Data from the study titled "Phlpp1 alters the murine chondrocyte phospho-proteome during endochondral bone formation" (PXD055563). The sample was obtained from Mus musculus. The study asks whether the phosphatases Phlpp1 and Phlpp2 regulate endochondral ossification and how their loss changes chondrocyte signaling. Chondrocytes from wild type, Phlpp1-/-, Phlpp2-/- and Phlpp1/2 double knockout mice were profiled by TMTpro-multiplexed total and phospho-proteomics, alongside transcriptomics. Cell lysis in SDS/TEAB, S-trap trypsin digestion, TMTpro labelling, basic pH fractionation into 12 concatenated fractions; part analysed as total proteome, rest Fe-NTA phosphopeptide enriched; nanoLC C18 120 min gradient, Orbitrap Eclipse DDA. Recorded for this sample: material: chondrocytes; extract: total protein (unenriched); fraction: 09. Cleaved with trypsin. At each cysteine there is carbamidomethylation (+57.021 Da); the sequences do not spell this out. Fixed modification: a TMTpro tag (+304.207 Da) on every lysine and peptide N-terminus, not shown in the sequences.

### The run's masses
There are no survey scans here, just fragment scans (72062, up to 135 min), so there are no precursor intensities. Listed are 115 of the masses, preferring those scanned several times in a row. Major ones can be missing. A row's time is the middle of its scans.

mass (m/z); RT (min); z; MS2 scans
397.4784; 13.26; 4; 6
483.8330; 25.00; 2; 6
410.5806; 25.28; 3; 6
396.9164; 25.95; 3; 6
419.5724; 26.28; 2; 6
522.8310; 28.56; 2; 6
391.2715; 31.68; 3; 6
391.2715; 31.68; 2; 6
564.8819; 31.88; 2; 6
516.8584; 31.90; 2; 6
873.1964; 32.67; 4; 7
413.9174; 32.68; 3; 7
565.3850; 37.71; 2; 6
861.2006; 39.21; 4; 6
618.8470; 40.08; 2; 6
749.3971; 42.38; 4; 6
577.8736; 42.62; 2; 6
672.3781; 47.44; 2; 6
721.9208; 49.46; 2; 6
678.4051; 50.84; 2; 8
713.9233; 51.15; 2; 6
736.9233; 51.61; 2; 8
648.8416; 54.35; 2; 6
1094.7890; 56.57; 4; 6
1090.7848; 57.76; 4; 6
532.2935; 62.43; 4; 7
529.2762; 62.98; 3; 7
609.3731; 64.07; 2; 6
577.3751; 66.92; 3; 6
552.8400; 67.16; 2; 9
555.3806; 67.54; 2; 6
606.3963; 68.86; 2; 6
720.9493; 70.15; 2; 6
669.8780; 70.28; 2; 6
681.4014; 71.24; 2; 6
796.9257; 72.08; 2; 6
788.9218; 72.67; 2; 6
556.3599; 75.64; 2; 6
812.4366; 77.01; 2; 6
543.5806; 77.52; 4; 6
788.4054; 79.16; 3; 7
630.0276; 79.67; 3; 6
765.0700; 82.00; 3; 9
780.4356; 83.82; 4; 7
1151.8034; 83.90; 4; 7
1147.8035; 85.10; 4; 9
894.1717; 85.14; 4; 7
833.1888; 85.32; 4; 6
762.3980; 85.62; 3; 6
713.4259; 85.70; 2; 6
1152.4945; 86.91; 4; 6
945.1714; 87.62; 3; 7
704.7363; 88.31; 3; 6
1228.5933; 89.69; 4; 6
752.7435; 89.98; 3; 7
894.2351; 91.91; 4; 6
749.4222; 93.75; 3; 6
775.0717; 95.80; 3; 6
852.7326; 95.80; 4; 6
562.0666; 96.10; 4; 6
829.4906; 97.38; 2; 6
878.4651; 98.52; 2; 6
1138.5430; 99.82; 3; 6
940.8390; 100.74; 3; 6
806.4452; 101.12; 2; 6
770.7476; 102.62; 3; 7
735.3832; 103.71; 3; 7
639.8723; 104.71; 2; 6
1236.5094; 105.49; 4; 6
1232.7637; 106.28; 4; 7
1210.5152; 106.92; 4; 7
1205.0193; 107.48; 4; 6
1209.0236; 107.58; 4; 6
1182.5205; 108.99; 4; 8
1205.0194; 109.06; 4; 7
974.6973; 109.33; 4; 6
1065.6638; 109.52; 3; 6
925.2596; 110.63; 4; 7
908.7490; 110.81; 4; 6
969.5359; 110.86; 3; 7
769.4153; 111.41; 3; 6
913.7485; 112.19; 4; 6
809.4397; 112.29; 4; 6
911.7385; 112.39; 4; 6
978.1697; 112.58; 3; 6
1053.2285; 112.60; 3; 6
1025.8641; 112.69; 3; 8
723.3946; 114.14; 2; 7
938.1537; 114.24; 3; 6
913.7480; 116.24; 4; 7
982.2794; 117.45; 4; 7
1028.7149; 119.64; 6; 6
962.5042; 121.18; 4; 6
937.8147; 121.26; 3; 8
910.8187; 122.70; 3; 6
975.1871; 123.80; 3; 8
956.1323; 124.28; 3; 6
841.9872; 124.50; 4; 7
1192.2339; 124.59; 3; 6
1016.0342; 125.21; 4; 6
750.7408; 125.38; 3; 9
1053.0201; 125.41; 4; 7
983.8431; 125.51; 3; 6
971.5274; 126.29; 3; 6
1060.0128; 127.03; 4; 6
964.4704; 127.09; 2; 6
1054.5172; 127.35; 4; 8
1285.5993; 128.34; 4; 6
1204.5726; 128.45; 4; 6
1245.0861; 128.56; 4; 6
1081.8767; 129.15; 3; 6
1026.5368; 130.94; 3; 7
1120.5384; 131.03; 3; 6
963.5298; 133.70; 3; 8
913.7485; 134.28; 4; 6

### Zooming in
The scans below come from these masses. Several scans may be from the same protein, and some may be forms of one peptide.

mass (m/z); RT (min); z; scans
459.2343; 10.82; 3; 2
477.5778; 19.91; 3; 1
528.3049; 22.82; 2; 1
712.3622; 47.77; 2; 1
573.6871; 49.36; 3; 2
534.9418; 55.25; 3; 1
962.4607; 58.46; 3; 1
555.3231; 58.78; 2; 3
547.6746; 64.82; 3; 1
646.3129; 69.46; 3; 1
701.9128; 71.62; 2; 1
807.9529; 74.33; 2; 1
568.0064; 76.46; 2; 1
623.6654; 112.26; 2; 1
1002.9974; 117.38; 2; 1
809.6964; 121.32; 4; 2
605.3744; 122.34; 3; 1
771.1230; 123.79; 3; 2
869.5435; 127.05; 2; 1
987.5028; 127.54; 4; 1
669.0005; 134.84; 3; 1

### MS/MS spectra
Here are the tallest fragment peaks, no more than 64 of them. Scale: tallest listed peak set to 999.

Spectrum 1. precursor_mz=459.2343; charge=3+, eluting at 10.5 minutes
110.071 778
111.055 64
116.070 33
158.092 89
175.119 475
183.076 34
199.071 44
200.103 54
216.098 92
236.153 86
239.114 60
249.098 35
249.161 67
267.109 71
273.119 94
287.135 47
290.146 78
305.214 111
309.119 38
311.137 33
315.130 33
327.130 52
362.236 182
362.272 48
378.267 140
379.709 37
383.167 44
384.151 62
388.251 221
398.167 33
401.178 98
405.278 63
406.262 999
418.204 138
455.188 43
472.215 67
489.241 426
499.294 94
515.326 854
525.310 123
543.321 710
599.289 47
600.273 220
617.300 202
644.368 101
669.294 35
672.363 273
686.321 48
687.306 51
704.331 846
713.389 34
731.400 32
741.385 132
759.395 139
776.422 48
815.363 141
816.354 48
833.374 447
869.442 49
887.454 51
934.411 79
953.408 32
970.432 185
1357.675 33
Top candidate: THESQAQDR (confidence 99%)
Explained peaks:
110.071: imm. H
158.092: y1-NH3+
175.119: y1+
200.103: int. QA
216.098: int. SQ
239.114: int. HE-CO
249.098: int. HE-H2O
267.109: int. HE
273.119: y2-NH3+
287.135: int. SQA
290.146: y2+
305.214: whole tag
315.130: int. AQD
378.267: a1+
401.178: y3-NH3+
406.262: b1+
418.204: y3+
472.215: y4-NH3+
489.241: y4+
515.326: a2+
525.310: b2-H2O+
543.321: b2+
599.289: y5-H2O+
600.273: y5-NH3+
617.300: y5+
644.368: a3+
672.363: b3+
686.321: y6-H2O+
687.306: y6-NH3+
704.331: y6+
731.400: a4+
741.385: b4-H2O+
759.395: b4+
815.363: y7-H2O+
816.354: y7-NH3+
833.374: y7+
869.442: b5-H2O+
887.454: b5+
953.408: y8-NH3+
970.432: y8+

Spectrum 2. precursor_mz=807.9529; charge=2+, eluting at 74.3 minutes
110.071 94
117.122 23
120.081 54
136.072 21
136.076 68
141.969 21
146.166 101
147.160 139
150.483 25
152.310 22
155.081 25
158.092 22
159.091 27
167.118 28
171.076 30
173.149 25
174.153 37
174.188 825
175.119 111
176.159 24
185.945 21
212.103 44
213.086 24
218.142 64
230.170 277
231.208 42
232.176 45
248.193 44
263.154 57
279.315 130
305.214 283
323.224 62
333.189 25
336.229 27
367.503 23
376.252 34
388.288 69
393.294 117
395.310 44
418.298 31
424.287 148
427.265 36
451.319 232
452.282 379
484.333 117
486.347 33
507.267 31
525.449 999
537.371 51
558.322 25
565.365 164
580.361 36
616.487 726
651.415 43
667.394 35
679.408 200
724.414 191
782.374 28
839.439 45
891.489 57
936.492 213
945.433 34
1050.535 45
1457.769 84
Top candidate: FLNPDGSEK (confidence 99%)
Explained peaks:
120.081: imm. F
305.214: whole tag
424.287: a1+
451.319: y1+
452.282: b1+
537.371: a2+
565.365: b2+
580.361: y2+
651.415: a3+
667.394: y3+
679.408: b3+
724.414: y4+
839.439: y5+
891.489: b5+
936.492: y6+
1050.535: y7+

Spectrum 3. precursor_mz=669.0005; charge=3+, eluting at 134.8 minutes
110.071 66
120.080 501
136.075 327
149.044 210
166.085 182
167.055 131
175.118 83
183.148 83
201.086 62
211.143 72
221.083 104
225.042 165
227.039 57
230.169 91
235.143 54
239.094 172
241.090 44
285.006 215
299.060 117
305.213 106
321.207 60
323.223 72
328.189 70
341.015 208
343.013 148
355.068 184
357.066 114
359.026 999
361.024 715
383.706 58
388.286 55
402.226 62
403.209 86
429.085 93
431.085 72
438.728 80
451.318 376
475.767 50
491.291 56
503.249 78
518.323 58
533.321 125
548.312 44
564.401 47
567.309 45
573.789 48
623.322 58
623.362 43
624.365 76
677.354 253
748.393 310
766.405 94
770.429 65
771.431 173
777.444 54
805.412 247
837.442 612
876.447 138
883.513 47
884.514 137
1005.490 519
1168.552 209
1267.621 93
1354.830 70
Top candidate: WGEAGAEYVVESTGVF (confidence 99%)
Explained peaks:
120.080: imm. F
136.075: imm. Y
166.085: y1+
305.213: whole tag
491.291: b1+
548.312: b2+
677.354: b3+
748.393: b4+
805.412: b5+
876.447: b6+
1005.490: b7+
1168.552: b8+
1267.621: b9+

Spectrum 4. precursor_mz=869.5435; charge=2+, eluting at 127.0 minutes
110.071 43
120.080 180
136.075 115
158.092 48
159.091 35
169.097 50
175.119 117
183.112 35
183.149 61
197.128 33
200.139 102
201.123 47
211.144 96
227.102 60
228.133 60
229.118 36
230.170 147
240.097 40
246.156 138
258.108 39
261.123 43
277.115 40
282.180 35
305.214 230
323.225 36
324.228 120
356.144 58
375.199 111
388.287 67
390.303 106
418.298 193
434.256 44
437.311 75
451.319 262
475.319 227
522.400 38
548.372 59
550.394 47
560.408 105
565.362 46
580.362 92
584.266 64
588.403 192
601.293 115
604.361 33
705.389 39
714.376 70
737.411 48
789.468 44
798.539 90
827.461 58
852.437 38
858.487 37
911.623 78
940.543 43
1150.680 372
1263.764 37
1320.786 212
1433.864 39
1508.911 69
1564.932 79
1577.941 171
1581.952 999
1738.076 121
Top candidate: LGLPLLLLPEEAR (confidence 99%)
Explained peaks:
158.092: y1-NH3+
175.119: y1+
246.156: y2+
305.214: whole tag
324.228: int. LPL
356.144: int. PEE
375.199: y3+
390.303: a1+
418.298: b1+
437.311: int. LPLL
475.319: b2+
550.394: int. PLLLL
560.408: a3+
584.266: y5-NH3+
588.403: b3+
601.293: y5+
714.376: y6+
798.539: b5+
827.461: y7+
911.623: b6+
940.543: y8+
1150.680: y10+
1263.764: y11+
1320.786: y12+
1738.076: prec+

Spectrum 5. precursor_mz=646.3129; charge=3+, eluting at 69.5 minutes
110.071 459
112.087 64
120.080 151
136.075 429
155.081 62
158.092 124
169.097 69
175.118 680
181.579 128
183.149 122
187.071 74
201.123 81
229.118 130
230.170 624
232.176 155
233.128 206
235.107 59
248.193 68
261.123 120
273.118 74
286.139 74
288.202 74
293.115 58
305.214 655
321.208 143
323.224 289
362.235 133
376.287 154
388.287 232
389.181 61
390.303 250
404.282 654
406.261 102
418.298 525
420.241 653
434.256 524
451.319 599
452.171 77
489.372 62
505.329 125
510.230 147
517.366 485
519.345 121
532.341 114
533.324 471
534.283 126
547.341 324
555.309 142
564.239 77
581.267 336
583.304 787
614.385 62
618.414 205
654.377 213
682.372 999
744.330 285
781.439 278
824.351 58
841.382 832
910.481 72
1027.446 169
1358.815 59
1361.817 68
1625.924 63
Top candidate: DYVVEGEPYAGYDR (confidence 99%)
Explained peaks:
112.087: imm. R-NH3
136.075: imm. Y
158.092: y1-NH3+
175.118: y1+
187.071: int. EG
201.123: int. VE-CO
229.118: int. VE
233.128: int. PY-CO
235.107: int. YA
261.123: int. PY
273.118: y2-NH3+
286.139: int. VEG
305.214: whole tag
389.181: int. PYAG
420.241: b1+
510.230: y4+
555.309: a2+
564.239: y5-NH3+
581.267: y5+
583.304: b2+
654.377: a3+
682.372: b3+
744.330: y6+
781.439: b4+
824.351: y7-NH3+
841.382: y7+
910.481: b5+
1027.446: y9+

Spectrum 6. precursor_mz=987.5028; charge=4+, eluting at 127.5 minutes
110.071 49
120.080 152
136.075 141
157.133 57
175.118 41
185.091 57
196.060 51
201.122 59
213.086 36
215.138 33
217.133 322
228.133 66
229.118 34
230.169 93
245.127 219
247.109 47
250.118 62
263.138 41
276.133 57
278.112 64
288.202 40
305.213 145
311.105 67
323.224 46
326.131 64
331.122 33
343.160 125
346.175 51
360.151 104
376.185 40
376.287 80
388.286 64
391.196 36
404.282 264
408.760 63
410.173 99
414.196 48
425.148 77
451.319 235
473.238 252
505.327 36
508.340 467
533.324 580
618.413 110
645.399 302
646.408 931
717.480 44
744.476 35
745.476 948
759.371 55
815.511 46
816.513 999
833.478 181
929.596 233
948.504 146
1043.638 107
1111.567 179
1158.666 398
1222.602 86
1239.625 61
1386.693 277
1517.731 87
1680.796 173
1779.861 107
Top candidate: VEIVAINDPFIDLNYM[+15.9949]VYMFQYDSTHGK (confidence 99%)
Explained peaks:
110.071: imm. H
120.080: imm. F
136.075: imm. Y
185.091: int. DP-CO
201.122: int. ID-CO
213.086: int. DP
217.133: int. PF-CO
228.133: int. IN
229.118: int. ID
245.127: int. PF
247.109: int. M[+15.9949]V
250.118: int. NY-CO
263.138: int. VY
276.133: int. FQ
278.112: int. NY
305.213: whole tag
311.105: int. YM[+15.9949]
343.160: int. IND
376.185: int. FID
376.287: a1+
391.196: int. LNY
404.282: b1+
410.173: int. YM[+15.9949]V
414.196: int. AIND
425.148: int. NYM[+15.9949]
451.319: y1+
473.238: int. DPFI
505.327: a2+
508.340: y2+
533.324: b2+
618.413: a3+
645.399: y3+
646.408: b3+
717.480: a4+
745.476: b4+
759.371: y10++
816.513: b5+
833.478: y5+
929.596: b6+
948.504: y6+
1043.638: b7+
1111.567: y7+
1158.666: b8+
1222.602: y8-NH3+
1239.625: y8+
1386.693: y9+
1517.731: y10+
1680.796: y11+
1779.861: y12+

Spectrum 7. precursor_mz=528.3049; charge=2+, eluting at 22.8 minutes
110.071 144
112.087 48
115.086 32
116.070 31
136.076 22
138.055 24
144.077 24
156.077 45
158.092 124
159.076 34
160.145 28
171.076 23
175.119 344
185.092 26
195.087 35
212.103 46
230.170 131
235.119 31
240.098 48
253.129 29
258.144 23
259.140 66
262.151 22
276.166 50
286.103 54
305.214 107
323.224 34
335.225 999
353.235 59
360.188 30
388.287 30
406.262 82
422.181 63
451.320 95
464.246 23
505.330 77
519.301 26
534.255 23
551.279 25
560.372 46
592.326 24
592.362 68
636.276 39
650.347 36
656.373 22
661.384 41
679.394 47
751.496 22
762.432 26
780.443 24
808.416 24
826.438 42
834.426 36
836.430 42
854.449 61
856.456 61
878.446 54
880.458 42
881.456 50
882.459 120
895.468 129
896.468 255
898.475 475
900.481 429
Top candidate: TVSSTTR (confidence 99%)
Explained peaks:
112.087: imm. R-NH3
158.092: y1-NH3+
175.119: y1+
259.140: y2-NH3+
276.166: y2+
305.214: whole tag
360.188: y3-NH3+
406.262: b1+
464.246: y4+
505.330: b2+
519.301: prec-H2O++
534.255: y5-NH3+
551.279: y5+
592.362: b3+
650.347: y6+
661.384: b4-H2O+
679.394: b4+
762.432: b5-H2O+
780.443: b5+

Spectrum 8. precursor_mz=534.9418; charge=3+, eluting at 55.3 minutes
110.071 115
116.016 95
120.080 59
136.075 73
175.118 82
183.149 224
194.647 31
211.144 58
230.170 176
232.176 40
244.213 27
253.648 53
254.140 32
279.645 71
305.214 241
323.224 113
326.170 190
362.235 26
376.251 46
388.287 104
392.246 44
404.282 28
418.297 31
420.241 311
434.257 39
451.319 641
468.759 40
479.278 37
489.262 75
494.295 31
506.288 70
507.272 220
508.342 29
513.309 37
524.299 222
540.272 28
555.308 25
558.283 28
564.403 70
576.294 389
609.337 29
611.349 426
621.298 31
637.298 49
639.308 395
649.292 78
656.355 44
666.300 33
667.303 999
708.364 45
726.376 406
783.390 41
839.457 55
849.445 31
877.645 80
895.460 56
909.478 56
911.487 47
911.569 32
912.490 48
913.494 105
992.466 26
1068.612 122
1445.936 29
Top candidate: DSCPLDCK (confidence 99%)
Explained peaks:
183.149: int. PL-CO
211.144: int. PL
305.214: whole tag
326.170: int. PLD
392.246: a1+
420.241: b1+
451.319: y1+
468.759: y5++
479.278: a2+
489.262: b2-H2O+
507.272: b2+
611.349: y2+
639.308: a3+
649.292: b3-H2O+
667.303: b3+
708.364: y3-H2O+
726.376: y3+
839.457: y4+
992.466: b6+

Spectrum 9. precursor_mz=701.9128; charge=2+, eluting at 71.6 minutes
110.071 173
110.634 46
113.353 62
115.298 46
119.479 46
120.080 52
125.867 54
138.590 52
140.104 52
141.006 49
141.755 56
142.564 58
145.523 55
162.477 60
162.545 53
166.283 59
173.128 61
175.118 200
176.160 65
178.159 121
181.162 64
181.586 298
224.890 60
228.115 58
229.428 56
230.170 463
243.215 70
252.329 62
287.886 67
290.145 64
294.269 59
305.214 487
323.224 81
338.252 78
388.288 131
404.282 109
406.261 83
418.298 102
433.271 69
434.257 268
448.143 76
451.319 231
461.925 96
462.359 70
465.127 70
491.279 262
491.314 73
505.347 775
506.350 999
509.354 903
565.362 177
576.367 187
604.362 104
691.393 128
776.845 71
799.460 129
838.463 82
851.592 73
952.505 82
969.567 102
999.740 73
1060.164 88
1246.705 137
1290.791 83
Top candidate: EGLSFNK (confidence 99%)
Explained peaks:
120.080: imm. F
305.214: whole tag
406.261: a1+
434.257: b1+
451.319: y1+
491.279: b2+
565.362: y2+
576.367: a3+
604.362: b3+
691.393: b4+
799.460: y4+
838.463: b5+
952.505: b6+
969.567: y6+

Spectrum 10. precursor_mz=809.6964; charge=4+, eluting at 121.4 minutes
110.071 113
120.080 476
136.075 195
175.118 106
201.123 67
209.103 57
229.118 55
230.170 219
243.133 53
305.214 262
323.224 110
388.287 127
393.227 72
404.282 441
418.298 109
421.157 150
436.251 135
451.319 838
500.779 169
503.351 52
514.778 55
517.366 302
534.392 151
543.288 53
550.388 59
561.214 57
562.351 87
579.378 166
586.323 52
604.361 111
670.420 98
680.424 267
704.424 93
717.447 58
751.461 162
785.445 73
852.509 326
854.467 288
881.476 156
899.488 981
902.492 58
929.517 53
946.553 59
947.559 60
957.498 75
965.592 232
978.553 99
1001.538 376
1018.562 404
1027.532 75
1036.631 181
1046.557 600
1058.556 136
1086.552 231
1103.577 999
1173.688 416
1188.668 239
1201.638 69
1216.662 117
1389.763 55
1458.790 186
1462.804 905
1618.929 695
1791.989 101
Top candidate: VIH[+15.9949]DNFGIVEGLM[+15.9949]TTVHAITATQK (confidence 90%)
Explained peaks:
110.071: imm. H
120.080: imm. F
201.123: int. TV
209.103: int. HA
229.118: int. VE
305.214: whole tag
393.227: b4++
404.282: b1+
451.319: y1+
514.778: b6-H2O++
517.366: b2+
543.288: b7-H2O++
562.351: y2-NH3+
579.378: y2+
670.420: b3+
680.424: y3+
751.461: y4+
785.445: b4+
852.509: y5+
899.488: b5+
965.592: y6+
1018.562: a6+
1036.631: y7+
1046.557: b6+
1086.552: b7-NH3+
1103.577: b7+
1173.688: y8+
1188.668: a8+
1216.662: b8+
1791.989: y14+

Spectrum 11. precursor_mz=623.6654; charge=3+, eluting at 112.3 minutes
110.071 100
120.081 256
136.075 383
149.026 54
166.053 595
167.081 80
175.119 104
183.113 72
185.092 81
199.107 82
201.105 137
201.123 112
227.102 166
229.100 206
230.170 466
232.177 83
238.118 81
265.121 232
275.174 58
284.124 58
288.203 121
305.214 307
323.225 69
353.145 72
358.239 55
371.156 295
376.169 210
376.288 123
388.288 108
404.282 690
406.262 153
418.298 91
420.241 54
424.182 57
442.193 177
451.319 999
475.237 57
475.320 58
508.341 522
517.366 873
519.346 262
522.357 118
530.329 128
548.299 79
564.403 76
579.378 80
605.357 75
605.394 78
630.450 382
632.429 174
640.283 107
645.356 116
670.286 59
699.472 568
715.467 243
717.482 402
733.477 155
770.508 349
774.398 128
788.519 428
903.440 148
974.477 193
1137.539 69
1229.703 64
Top candidate: VIISAPSADAPMFVM[+15.9949] (confidence 99%)
Explained peaks:
120.081: imm. F
166.053: y1+
201.123: y2-CH4SO+
265.121: y2+
284.124: int. DAP
305.214: whole tag
371.156: int. PSAD
376.169: int. PMF
376.288: a1+
404.282: b1+
442.193: int. PSADA
475.237: int. PMFV
517.366: b2+
630.450: b3+
640.283: y5+
699.472: b4-H2O+
717.482: b4+
770.508: b5-H2O+
788.519: b5+
1229.703: b10+

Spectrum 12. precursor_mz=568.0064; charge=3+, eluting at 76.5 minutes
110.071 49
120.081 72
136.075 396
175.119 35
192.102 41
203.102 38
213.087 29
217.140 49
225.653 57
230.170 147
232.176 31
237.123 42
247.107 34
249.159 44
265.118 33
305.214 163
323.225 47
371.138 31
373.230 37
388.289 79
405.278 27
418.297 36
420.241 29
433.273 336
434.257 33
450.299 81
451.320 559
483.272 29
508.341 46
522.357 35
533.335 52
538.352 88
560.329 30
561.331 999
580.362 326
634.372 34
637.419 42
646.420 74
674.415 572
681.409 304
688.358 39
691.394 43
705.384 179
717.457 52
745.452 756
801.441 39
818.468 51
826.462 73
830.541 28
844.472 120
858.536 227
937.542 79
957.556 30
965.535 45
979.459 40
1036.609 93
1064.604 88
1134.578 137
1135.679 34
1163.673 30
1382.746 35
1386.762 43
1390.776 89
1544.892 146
Top candidate: QQLALYTEK (confidence 99%)
Explained peaks:
136.075: imm. Y
237.123: int. YT-CO
247.107: int. YT-H2O
265.118: int. YT
305.214: whole tag
405.278: a1+
433.273: b1+
451.320: y1+
533.335: a2+
561.331: b2+
580.362: y2+
646.420: a3+
674.415: b3+
681.409: y3+
717.457: a4+
745.452: b4+
826.462: y4-H2O+
830.541: a5+
844.472: y4+
858.536: b5+
957.556: y5+
Probable second peptide in the scan: REDLFVVSK [z=3] - y2+ 538.352, y3+ 637.419, b3+ 705.384, b4+ 818.468, b5+ 965.535, b6+ 1064.604, b7+ 1163.673

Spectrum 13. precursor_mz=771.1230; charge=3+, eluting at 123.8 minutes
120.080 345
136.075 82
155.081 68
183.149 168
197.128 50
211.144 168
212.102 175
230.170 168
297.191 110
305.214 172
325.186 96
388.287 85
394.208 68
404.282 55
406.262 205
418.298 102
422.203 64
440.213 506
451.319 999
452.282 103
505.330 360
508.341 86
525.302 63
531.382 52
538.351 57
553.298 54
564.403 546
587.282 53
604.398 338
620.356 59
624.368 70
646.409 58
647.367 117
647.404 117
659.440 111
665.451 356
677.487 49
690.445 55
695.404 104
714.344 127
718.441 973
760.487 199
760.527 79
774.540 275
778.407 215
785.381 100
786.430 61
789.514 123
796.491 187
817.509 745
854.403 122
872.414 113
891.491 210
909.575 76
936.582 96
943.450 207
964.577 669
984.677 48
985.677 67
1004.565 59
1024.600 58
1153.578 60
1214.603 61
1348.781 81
Top candidate: FM[+15.9949]DASALTGIPLPLIK (confidence 99%)
Explained peaks:
120.080: imm. F
305.214: whole tag
451.319: y1+
452.282: b1+
564.403: y2+
677.487: y3+
714.344: b3+
774.540: y4+
785.381: b4+
854.403: b5-H2O+
872.414: b5+
943.450: b6+
984.677: y6+
1214.603: b9+

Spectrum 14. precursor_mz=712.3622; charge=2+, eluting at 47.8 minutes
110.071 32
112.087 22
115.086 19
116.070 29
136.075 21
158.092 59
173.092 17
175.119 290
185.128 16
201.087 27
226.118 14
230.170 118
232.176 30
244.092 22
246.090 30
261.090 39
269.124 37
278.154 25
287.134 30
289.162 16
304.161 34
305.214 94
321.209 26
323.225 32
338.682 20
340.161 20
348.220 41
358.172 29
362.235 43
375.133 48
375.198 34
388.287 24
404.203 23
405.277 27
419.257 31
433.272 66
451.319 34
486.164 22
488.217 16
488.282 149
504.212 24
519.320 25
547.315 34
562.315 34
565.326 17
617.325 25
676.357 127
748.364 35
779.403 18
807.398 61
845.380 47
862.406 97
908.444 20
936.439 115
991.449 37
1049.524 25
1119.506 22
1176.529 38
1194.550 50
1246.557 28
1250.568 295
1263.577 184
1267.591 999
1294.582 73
Top candidate: QENMELAER (confidence 99%)
Explained peaks:
112.087: imm. R-NH3
158.092: y1-NH3+
175.119: y1+
287.134: y2-NH3+
304.161: y2+
305.214: whole tag
358.172: y3-NH3+
375.133: int. ENM
375.198: y3+
405.277: a1+
433.272: b1+
488.217: int. NMEL
488.282: y4+
562.315: b2+
617.325: y5+
676.357: b3+
748.364: y6+
779.403: a4+
807.398: b4+
845.380: y7-NH3+
862.406: y7+
908.444: a5+
936.439: b5+
991.449: y8+
1049.524: b6+

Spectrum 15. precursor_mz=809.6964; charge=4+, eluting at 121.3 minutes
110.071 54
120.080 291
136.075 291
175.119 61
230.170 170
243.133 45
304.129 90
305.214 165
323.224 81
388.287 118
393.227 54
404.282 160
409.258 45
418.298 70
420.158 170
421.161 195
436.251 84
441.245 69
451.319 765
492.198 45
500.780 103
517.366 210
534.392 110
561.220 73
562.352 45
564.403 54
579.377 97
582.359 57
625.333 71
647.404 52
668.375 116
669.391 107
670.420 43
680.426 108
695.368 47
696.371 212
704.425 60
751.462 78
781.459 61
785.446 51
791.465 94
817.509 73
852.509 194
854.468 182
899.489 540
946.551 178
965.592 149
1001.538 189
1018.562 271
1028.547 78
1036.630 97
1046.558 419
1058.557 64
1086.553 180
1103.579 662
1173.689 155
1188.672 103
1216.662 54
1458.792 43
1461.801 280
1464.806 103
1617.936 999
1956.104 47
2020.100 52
Same precursor as scan 10 and at about the same time. The peaks in common include scan 10's y1+, y2+, y3+, y4+, y5+, y6+, y7+ and y8+.
Top candidate: VIH[+15.9949]DNFGIVEGLM[+15.9949]TTVHAITATQK (confidence 90%)
Explained peaks:
110.071: imm. H
120.080: imm. F
305.214: whole tag
393.227: b4++
404.282: b1+
441.245: b5-H2O++
451.319: y1+
517.366: b2+
562.352: y2-NH3+
579.377: y2+
670.420: b3+
680.426: y3+
751.462: y4+
785.446: b4+
852.509: y5+
899.489: b5+
965.592: y6+
1018.562: a6+
1028.547: b6-H2O+
1036.630: y7+
1046.558: b6+
1086.553: b7-NH3+
1103.579: b7+
1173.689: y8+
1188.672: a8+
1216.662: b8+
1956.104: y16-CH4SO+
2020.100: y16+

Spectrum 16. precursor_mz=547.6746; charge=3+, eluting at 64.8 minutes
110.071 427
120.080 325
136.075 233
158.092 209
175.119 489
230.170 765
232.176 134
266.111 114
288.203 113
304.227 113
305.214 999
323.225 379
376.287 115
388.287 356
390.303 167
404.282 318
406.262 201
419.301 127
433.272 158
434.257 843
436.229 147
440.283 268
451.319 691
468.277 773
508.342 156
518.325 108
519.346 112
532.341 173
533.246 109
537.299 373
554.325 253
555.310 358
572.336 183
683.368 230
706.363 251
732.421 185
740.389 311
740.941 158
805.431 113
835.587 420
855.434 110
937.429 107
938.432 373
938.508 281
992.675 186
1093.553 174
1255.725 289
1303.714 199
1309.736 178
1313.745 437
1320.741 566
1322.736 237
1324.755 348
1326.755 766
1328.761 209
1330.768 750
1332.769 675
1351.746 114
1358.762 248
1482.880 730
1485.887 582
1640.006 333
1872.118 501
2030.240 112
Top candidate: VKVGVNGFGR (confidence 90%)
Explained peaks:
120.080: imm. F
158.092: y1-NH3+
175.119: y1+
305.214: whole tag
376.287: a1+
404.282: b1+
436.229: y4+
533.246: y5-NH3+
706.363: y7+
805.431: y8+
992.675: b4+

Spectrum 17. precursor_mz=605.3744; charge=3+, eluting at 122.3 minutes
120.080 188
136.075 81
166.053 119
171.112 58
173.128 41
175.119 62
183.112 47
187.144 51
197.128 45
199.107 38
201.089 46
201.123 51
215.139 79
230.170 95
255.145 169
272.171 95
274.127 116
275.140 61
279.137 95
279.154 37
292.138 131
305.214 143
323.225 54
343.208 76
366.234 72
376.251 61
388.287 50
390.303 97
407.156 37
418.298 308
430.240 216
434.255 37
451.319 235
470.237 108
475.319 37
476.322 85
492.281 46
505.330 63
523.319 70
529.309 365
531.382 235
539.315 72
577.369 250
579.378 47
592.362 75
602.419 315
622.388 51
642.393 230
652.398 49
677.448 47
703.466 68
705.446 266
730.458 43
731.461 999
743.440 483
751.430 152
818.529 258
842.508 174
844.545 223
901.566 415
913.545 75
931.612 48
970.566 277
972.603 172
Top candidate: LLAEIGAVTLVSAPR (confidence 99%)
Explained peaks:
171.112: int. IG
173.128: int. VT-CO
175.119: y1+
183.112: int. VT-H2O
187.144: int. TL-CO
197.128: int. TL-H2O
201.123: int. VT
215.139: int. TL
255.145: y2-NH3+
272.171: y2+
305.214: whole tag
343.208: y3+
390.303: a1+
418.298: b1+
430.240: y4+
529.309: y5+
531.382: b2+
602.419: b3+
642.393: y6+
703.466: a4+
731.461: b4+
743.440: y7+
842.508: y8+
844.545: b5+
901.566: b6+
913.545: y9+
970.566: y10+
972.603: b7+

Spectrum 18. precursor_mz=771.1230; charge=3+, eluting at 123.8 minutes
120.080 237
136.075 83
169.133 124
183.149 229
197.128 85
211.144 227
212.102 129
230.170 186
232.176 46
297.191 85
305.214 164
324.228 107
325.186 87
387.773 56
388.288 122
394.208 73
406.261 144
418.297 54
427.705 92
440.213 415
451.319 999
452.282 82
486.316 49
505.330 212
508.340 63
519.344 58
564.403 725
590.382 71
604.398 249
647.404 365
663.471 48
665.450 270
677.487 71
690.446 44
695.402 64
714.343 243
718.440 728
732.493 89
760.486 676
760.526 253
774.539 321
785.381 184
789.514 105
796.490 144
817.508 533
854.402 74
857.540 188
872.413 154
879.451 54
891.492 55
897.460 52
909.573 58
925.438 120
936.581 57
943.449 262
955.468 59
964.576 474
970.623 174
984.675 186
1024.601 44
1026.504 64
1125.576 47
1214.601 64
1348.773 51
Same precursor as scan 13 and at about the same time. The peaks in common include scan 13's b5+, b6+, b9+, y1+, y2+, y3+, y4+ and y6+.
Top candidate: FM[+15.9949]DASALTGIPLPLIK (confidence 99%)
Explained peaks:
120.080: imm. F
305.214: whole tag
324.228: int. IPL
387.773: y4++
451.319: y1+
452.282: b1+
564.403: y2+
677.487: y3+
714.343: b3+
774.539: y4+
785.381: b4+
854.402: b5-H2O+
872.413: b5+
879.451: b6-CH4SO+
925.438: b6-H2O+
943.449: b6+
984.675: y6+
1214.601: b9+

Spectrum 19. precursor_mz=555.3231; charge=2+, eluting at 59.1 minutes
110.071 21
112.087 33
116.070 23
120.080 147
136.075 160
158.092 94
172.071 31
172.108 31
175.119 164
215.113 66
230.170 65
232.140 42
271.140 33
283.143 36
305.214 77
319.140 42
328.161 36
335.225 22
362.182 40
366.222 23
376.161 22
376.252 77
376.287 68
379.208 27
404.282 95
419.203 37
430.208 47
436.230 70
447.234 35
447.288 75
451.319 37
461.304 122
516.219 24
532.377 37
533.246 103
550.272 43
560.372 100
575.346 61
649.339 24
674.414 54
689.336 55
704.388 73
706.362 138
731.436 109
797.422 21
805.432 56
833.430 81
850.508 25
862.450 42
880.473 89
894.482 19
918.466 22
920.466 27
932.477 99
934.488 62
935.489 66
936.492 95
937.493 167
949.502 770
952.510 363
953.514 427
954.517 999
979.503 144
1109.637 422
Against scan 16, the neutral mass is about 531.37 Da lighter. The peaks in common include that scan's b1+, y1+, y4+ and y7+. Shifted by that mass: that scan's b4+ to 461.304 (b2+ here).
Top candidate: VGVNGFGR (confidence 99%)
Explained peaks:
112.087: imm. R-NH3
120.080: imm. F
158.092: y1-NH3+
175.119: y1+
215.113: y2-NH3+
232.140: y2+
271.140: int. GVN
305.214: whole tag
319.140: int. NGF
328.161: int. GVNG
362.182: y3-NH3+
376.161: int. NGFG
376.287: a1+
379.208: y3+
404.282: b1+
419.203: y4-NH3+
436.230: y4+
461.304: b2+
532.377: a3+
533.246: y5-NH3+
550.272: y5+
560.372: b3+
649.339: y6+
674.414: b4+
689.336: y7-NH3+
706.362: y7+
731.436: b5+
1109.637: prec+

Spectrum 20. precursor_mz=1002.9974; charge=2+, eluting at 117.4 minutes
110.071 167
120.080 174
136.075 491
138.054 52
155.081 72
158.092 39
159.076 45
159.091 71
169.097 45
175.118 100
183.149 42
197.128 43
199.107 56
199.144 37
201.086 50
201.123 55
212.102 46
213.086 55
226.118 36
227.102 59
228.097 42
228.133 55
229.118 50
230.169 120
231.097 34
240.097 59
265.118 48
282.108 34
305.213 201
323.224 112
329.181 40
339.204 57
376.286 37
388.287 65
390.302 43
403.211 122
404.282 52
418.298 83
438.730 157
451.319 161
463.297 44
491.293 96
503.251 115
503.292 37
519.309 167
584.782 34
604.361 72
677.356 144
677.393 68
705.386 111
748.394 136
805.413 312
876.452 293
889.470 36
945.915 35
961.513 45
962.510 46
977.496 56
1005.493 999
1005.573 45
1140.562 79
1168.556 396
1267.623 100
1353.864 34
Same neutral mass as scan 3, in a different charge state, but 17 min earlier. Shared peaks include scan 3's b1+, b3+, b4+, b5+, b6+, b7+, b8+ and b9+.
Top candidate: WGEAGAEYVVESTGVF (confidence 99%)
Explained peaks:
120.080: imm. F
136.075: imm. Y
159.076: int. TG
159.091: imm. W
199.144: int. VV
201.086: int. EA
201.123: int. VE-CO
229.118: int. VE
305.213: whole tag
463.297: a1+
491.293: b1+
677.356: b3+
748.394: b4+
805.413: b5+
876.452: b6+
977.496: a7+
1005.493: b7+
1140.562: a8+
1168.556: b8+
1267.623: b9+

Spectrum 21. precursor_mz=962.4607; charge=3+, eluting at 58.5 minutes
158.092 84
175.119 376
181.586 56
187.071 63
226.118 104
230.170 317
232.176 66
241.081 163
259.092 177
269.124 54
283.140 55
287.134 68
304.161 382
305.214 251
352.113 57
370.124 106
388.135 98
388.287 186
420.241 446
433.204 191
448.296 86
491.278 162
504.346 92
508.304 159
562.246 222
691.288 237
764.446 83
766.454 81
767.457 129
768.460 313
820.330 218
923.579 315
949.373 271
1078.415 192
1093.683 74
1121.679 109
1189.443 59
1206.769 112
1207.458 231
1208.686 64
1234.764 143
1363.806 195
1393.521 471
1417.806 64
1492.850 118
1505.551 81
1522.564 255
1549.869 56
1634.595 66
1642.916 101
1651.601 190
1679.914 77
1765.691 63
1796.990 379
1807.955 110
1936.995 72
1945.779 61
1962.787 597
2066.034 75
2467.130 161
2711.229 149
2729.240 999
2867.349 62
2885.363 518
Top candidate: DAKPTLEEGEEEEEEEEER (confidence 99%)
Explained peaks:
158.092: y1-NH3+
175.119: y1+
187.071: int. EG
241.081: int. EE-H2O
259.092: int. EE
287.134: y2-NH3+
304.161: y2+
305.214: whole tag
370.124: int. EEE-H2O
388.135: int. EEE
420.241: b1+
433.204: y3+
491.278: b2+
504.346: int. AK
562.246: y4+
691.288: y5+
820.330: y6+
923.579: b3+
949.373: y7+
1078.415: y8+
1093.683: a5+
1121.679: b5+
1189.443: y9-H2O+
1206.769: a6+
1207.458: y9+
1234.764: b6+
1363.806: b7+
1393.521: y11+
1492.850: b8+
1522.564: y12+
1549.869: b9+
1651.601: y13+
1807.955: b11+
1936.995: b12+
1945.779: y16-NH3+
1962.787: y16+
2066.034: b13+
2711.229: b18+
2885.363: prec+

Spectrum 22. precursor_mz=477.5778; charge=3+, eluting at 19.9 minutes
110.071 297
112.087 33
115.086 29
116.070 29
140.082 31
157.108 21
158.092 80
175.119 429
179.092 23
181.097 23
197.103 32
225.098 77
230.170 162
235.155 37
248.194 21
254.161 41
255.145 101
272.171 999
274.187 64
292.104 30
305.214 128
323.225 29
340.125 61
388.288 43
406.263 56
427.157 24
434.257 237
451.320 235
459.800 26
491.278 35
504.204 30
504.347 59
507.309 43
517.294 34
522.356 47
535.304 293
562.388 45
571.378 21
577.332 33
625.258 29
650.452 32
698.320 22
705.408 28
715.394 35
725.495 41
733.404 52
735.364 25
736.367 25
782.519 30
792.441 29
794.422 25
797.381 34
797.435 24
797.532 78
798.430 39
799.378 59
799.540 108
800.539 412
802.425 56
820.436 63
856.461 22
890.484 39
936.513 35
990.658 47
Top candidate: ETPTSHSDPR (confidence 99%)
Explained peaks:
110.071: imm. H
112.087: imm. R-NH3
157.108: y1-H2O+
158.092: y1-NH3+
175.119: y1+
197.103: int. SH-CO
225.098: int. SH
254.161: y2-H2O+
255.145: y2-NH3+
272.171: y2+
305.214: whole tag
340.125: int. HSD
406.263: a1+
427.157: int. SHSD
434.257: b1+
507.309: a2+
517.294: b2-H2O+
535.304: b2+
625.258: int. PTSHSD
698.320: y6+
705.408: a4+
715.394: b4-H2O+
733.404: b4+
792.441: a5+
802.425: b5-H2O+
820.436: b5+

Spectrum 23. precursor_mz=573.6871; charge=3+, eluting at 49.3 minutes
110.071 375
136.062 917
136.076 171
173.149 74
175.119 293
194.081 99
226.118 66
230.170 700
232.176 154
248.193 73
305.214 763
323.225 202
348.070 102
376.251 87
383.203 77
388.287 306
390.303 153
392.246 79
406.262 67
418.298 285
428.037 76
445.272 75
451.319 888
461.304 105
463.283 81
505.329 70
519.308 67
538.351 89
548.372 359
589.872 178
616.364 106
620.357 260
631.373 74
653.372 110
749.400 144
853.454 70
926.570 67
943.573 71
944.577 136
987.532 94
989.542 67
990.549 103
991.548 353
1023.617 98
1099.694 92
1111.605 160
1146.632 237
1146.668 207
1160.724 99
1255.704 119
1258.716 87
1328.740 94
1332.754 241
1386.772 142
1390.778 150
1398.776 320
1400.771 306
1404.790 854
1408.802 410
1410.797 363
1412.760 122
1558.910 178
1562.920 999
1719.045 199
Top candidate: LSDESKK (confidence 90%)
Explained peaks:
305.214: whole tag
390.303: a1+
418.298: b1+
451.319: y1+
505.329: b2+
620.357: b3+
749.400: b4+
1099.694: y4+
1719.045: prec+

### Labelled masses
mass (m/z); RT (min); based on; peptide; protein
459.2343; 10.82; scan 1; THESQAQDR; Ptgis
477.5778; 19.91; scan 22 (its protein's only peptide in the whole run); ETPTSHSDPR; Usp28 (rests on one peptide)
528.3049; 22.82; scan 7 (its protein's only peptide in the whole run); TVSSTTR; Dlgap5 (rests on one peptide)
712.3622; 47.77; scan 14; QENMELAER; Txlna
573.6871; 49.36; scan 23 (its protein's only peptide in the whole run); LSDESKK; Hook3 (rests on one peptide)
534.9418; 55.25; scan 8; DSCPLDCK; Srsf3
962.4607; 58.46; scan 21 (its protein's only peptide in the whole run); DAKPTLEEGEEEEEEEEER; Sowahc (rests on one peptide)
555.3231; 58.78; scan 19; VGVNGFGR; Gapdh
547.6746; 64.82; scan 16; VKVGVNGFGR; Gapdh
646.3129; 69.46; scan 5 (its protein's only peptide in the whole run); DYVVEGEPYAGYDR; Fam20b (rests on one peptide)
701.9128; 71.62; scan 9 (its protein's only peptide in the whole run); EGLSFNK; Moxd1 (rests on one peptide)
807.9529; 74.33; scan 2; FLNPDGSEK; Ptgis
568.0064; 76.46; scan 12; QQLALYTEK; Txlna
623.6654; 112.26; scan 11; VIISAPSADAPMFVM[+15.9949]; Gapdh
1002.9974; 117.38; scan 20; WGEAGAEYVVESTGVF; Gapdh
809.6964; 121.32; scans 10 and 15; VIH[+15.9949]DNFGIVEGLM[+15.9949]TTVHAITATQK; Gapdh
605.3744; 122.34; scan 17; LLAEIGAVTLVSAPR; Tsen34
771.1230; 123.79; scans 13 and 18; FM[+15.9949]DASALTGIPLPLIK; Cdk2
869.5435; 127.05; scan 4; LGLPLLLLPEEAR; Tsen34
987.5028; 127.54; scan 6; VEIVAINDPFIDLNYM[+15.9949]VYMFQYDSTHGK; Gapdh
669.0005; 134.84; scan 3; WGEAGAEYVVESTGVF; Gapdh

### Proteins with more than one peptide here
- Scans 1 and 2: 2 peptides of Prostacyclin synthase (Ptgis, O35074). These scans cover residues 190-198 and 410-418 of its 501 residues.
- Scans 3, 6, 10, 11, 15, 16, 19 and 20: 6 peptides of Glyceraldehyde-3-phosphate dehydrogenase (Gapdh, P16858). These scans cover residues 2-11, 26-53, 85-100, 117-131 and 161-184 of its 333 residues.
- Scans 4 and 17: 2 peptides of tRNA-splicing endonuclease subunit Sen34 (Tsen34, Q8BMZ5). These scans cover residues 46-73 of its 316 residues.
- Scans 12 and 14: 2 peptides of Alpha-taxilin (Txlna, Q6PAM1). These scans cover residues 300-308 and 385-393 of its 554 residues.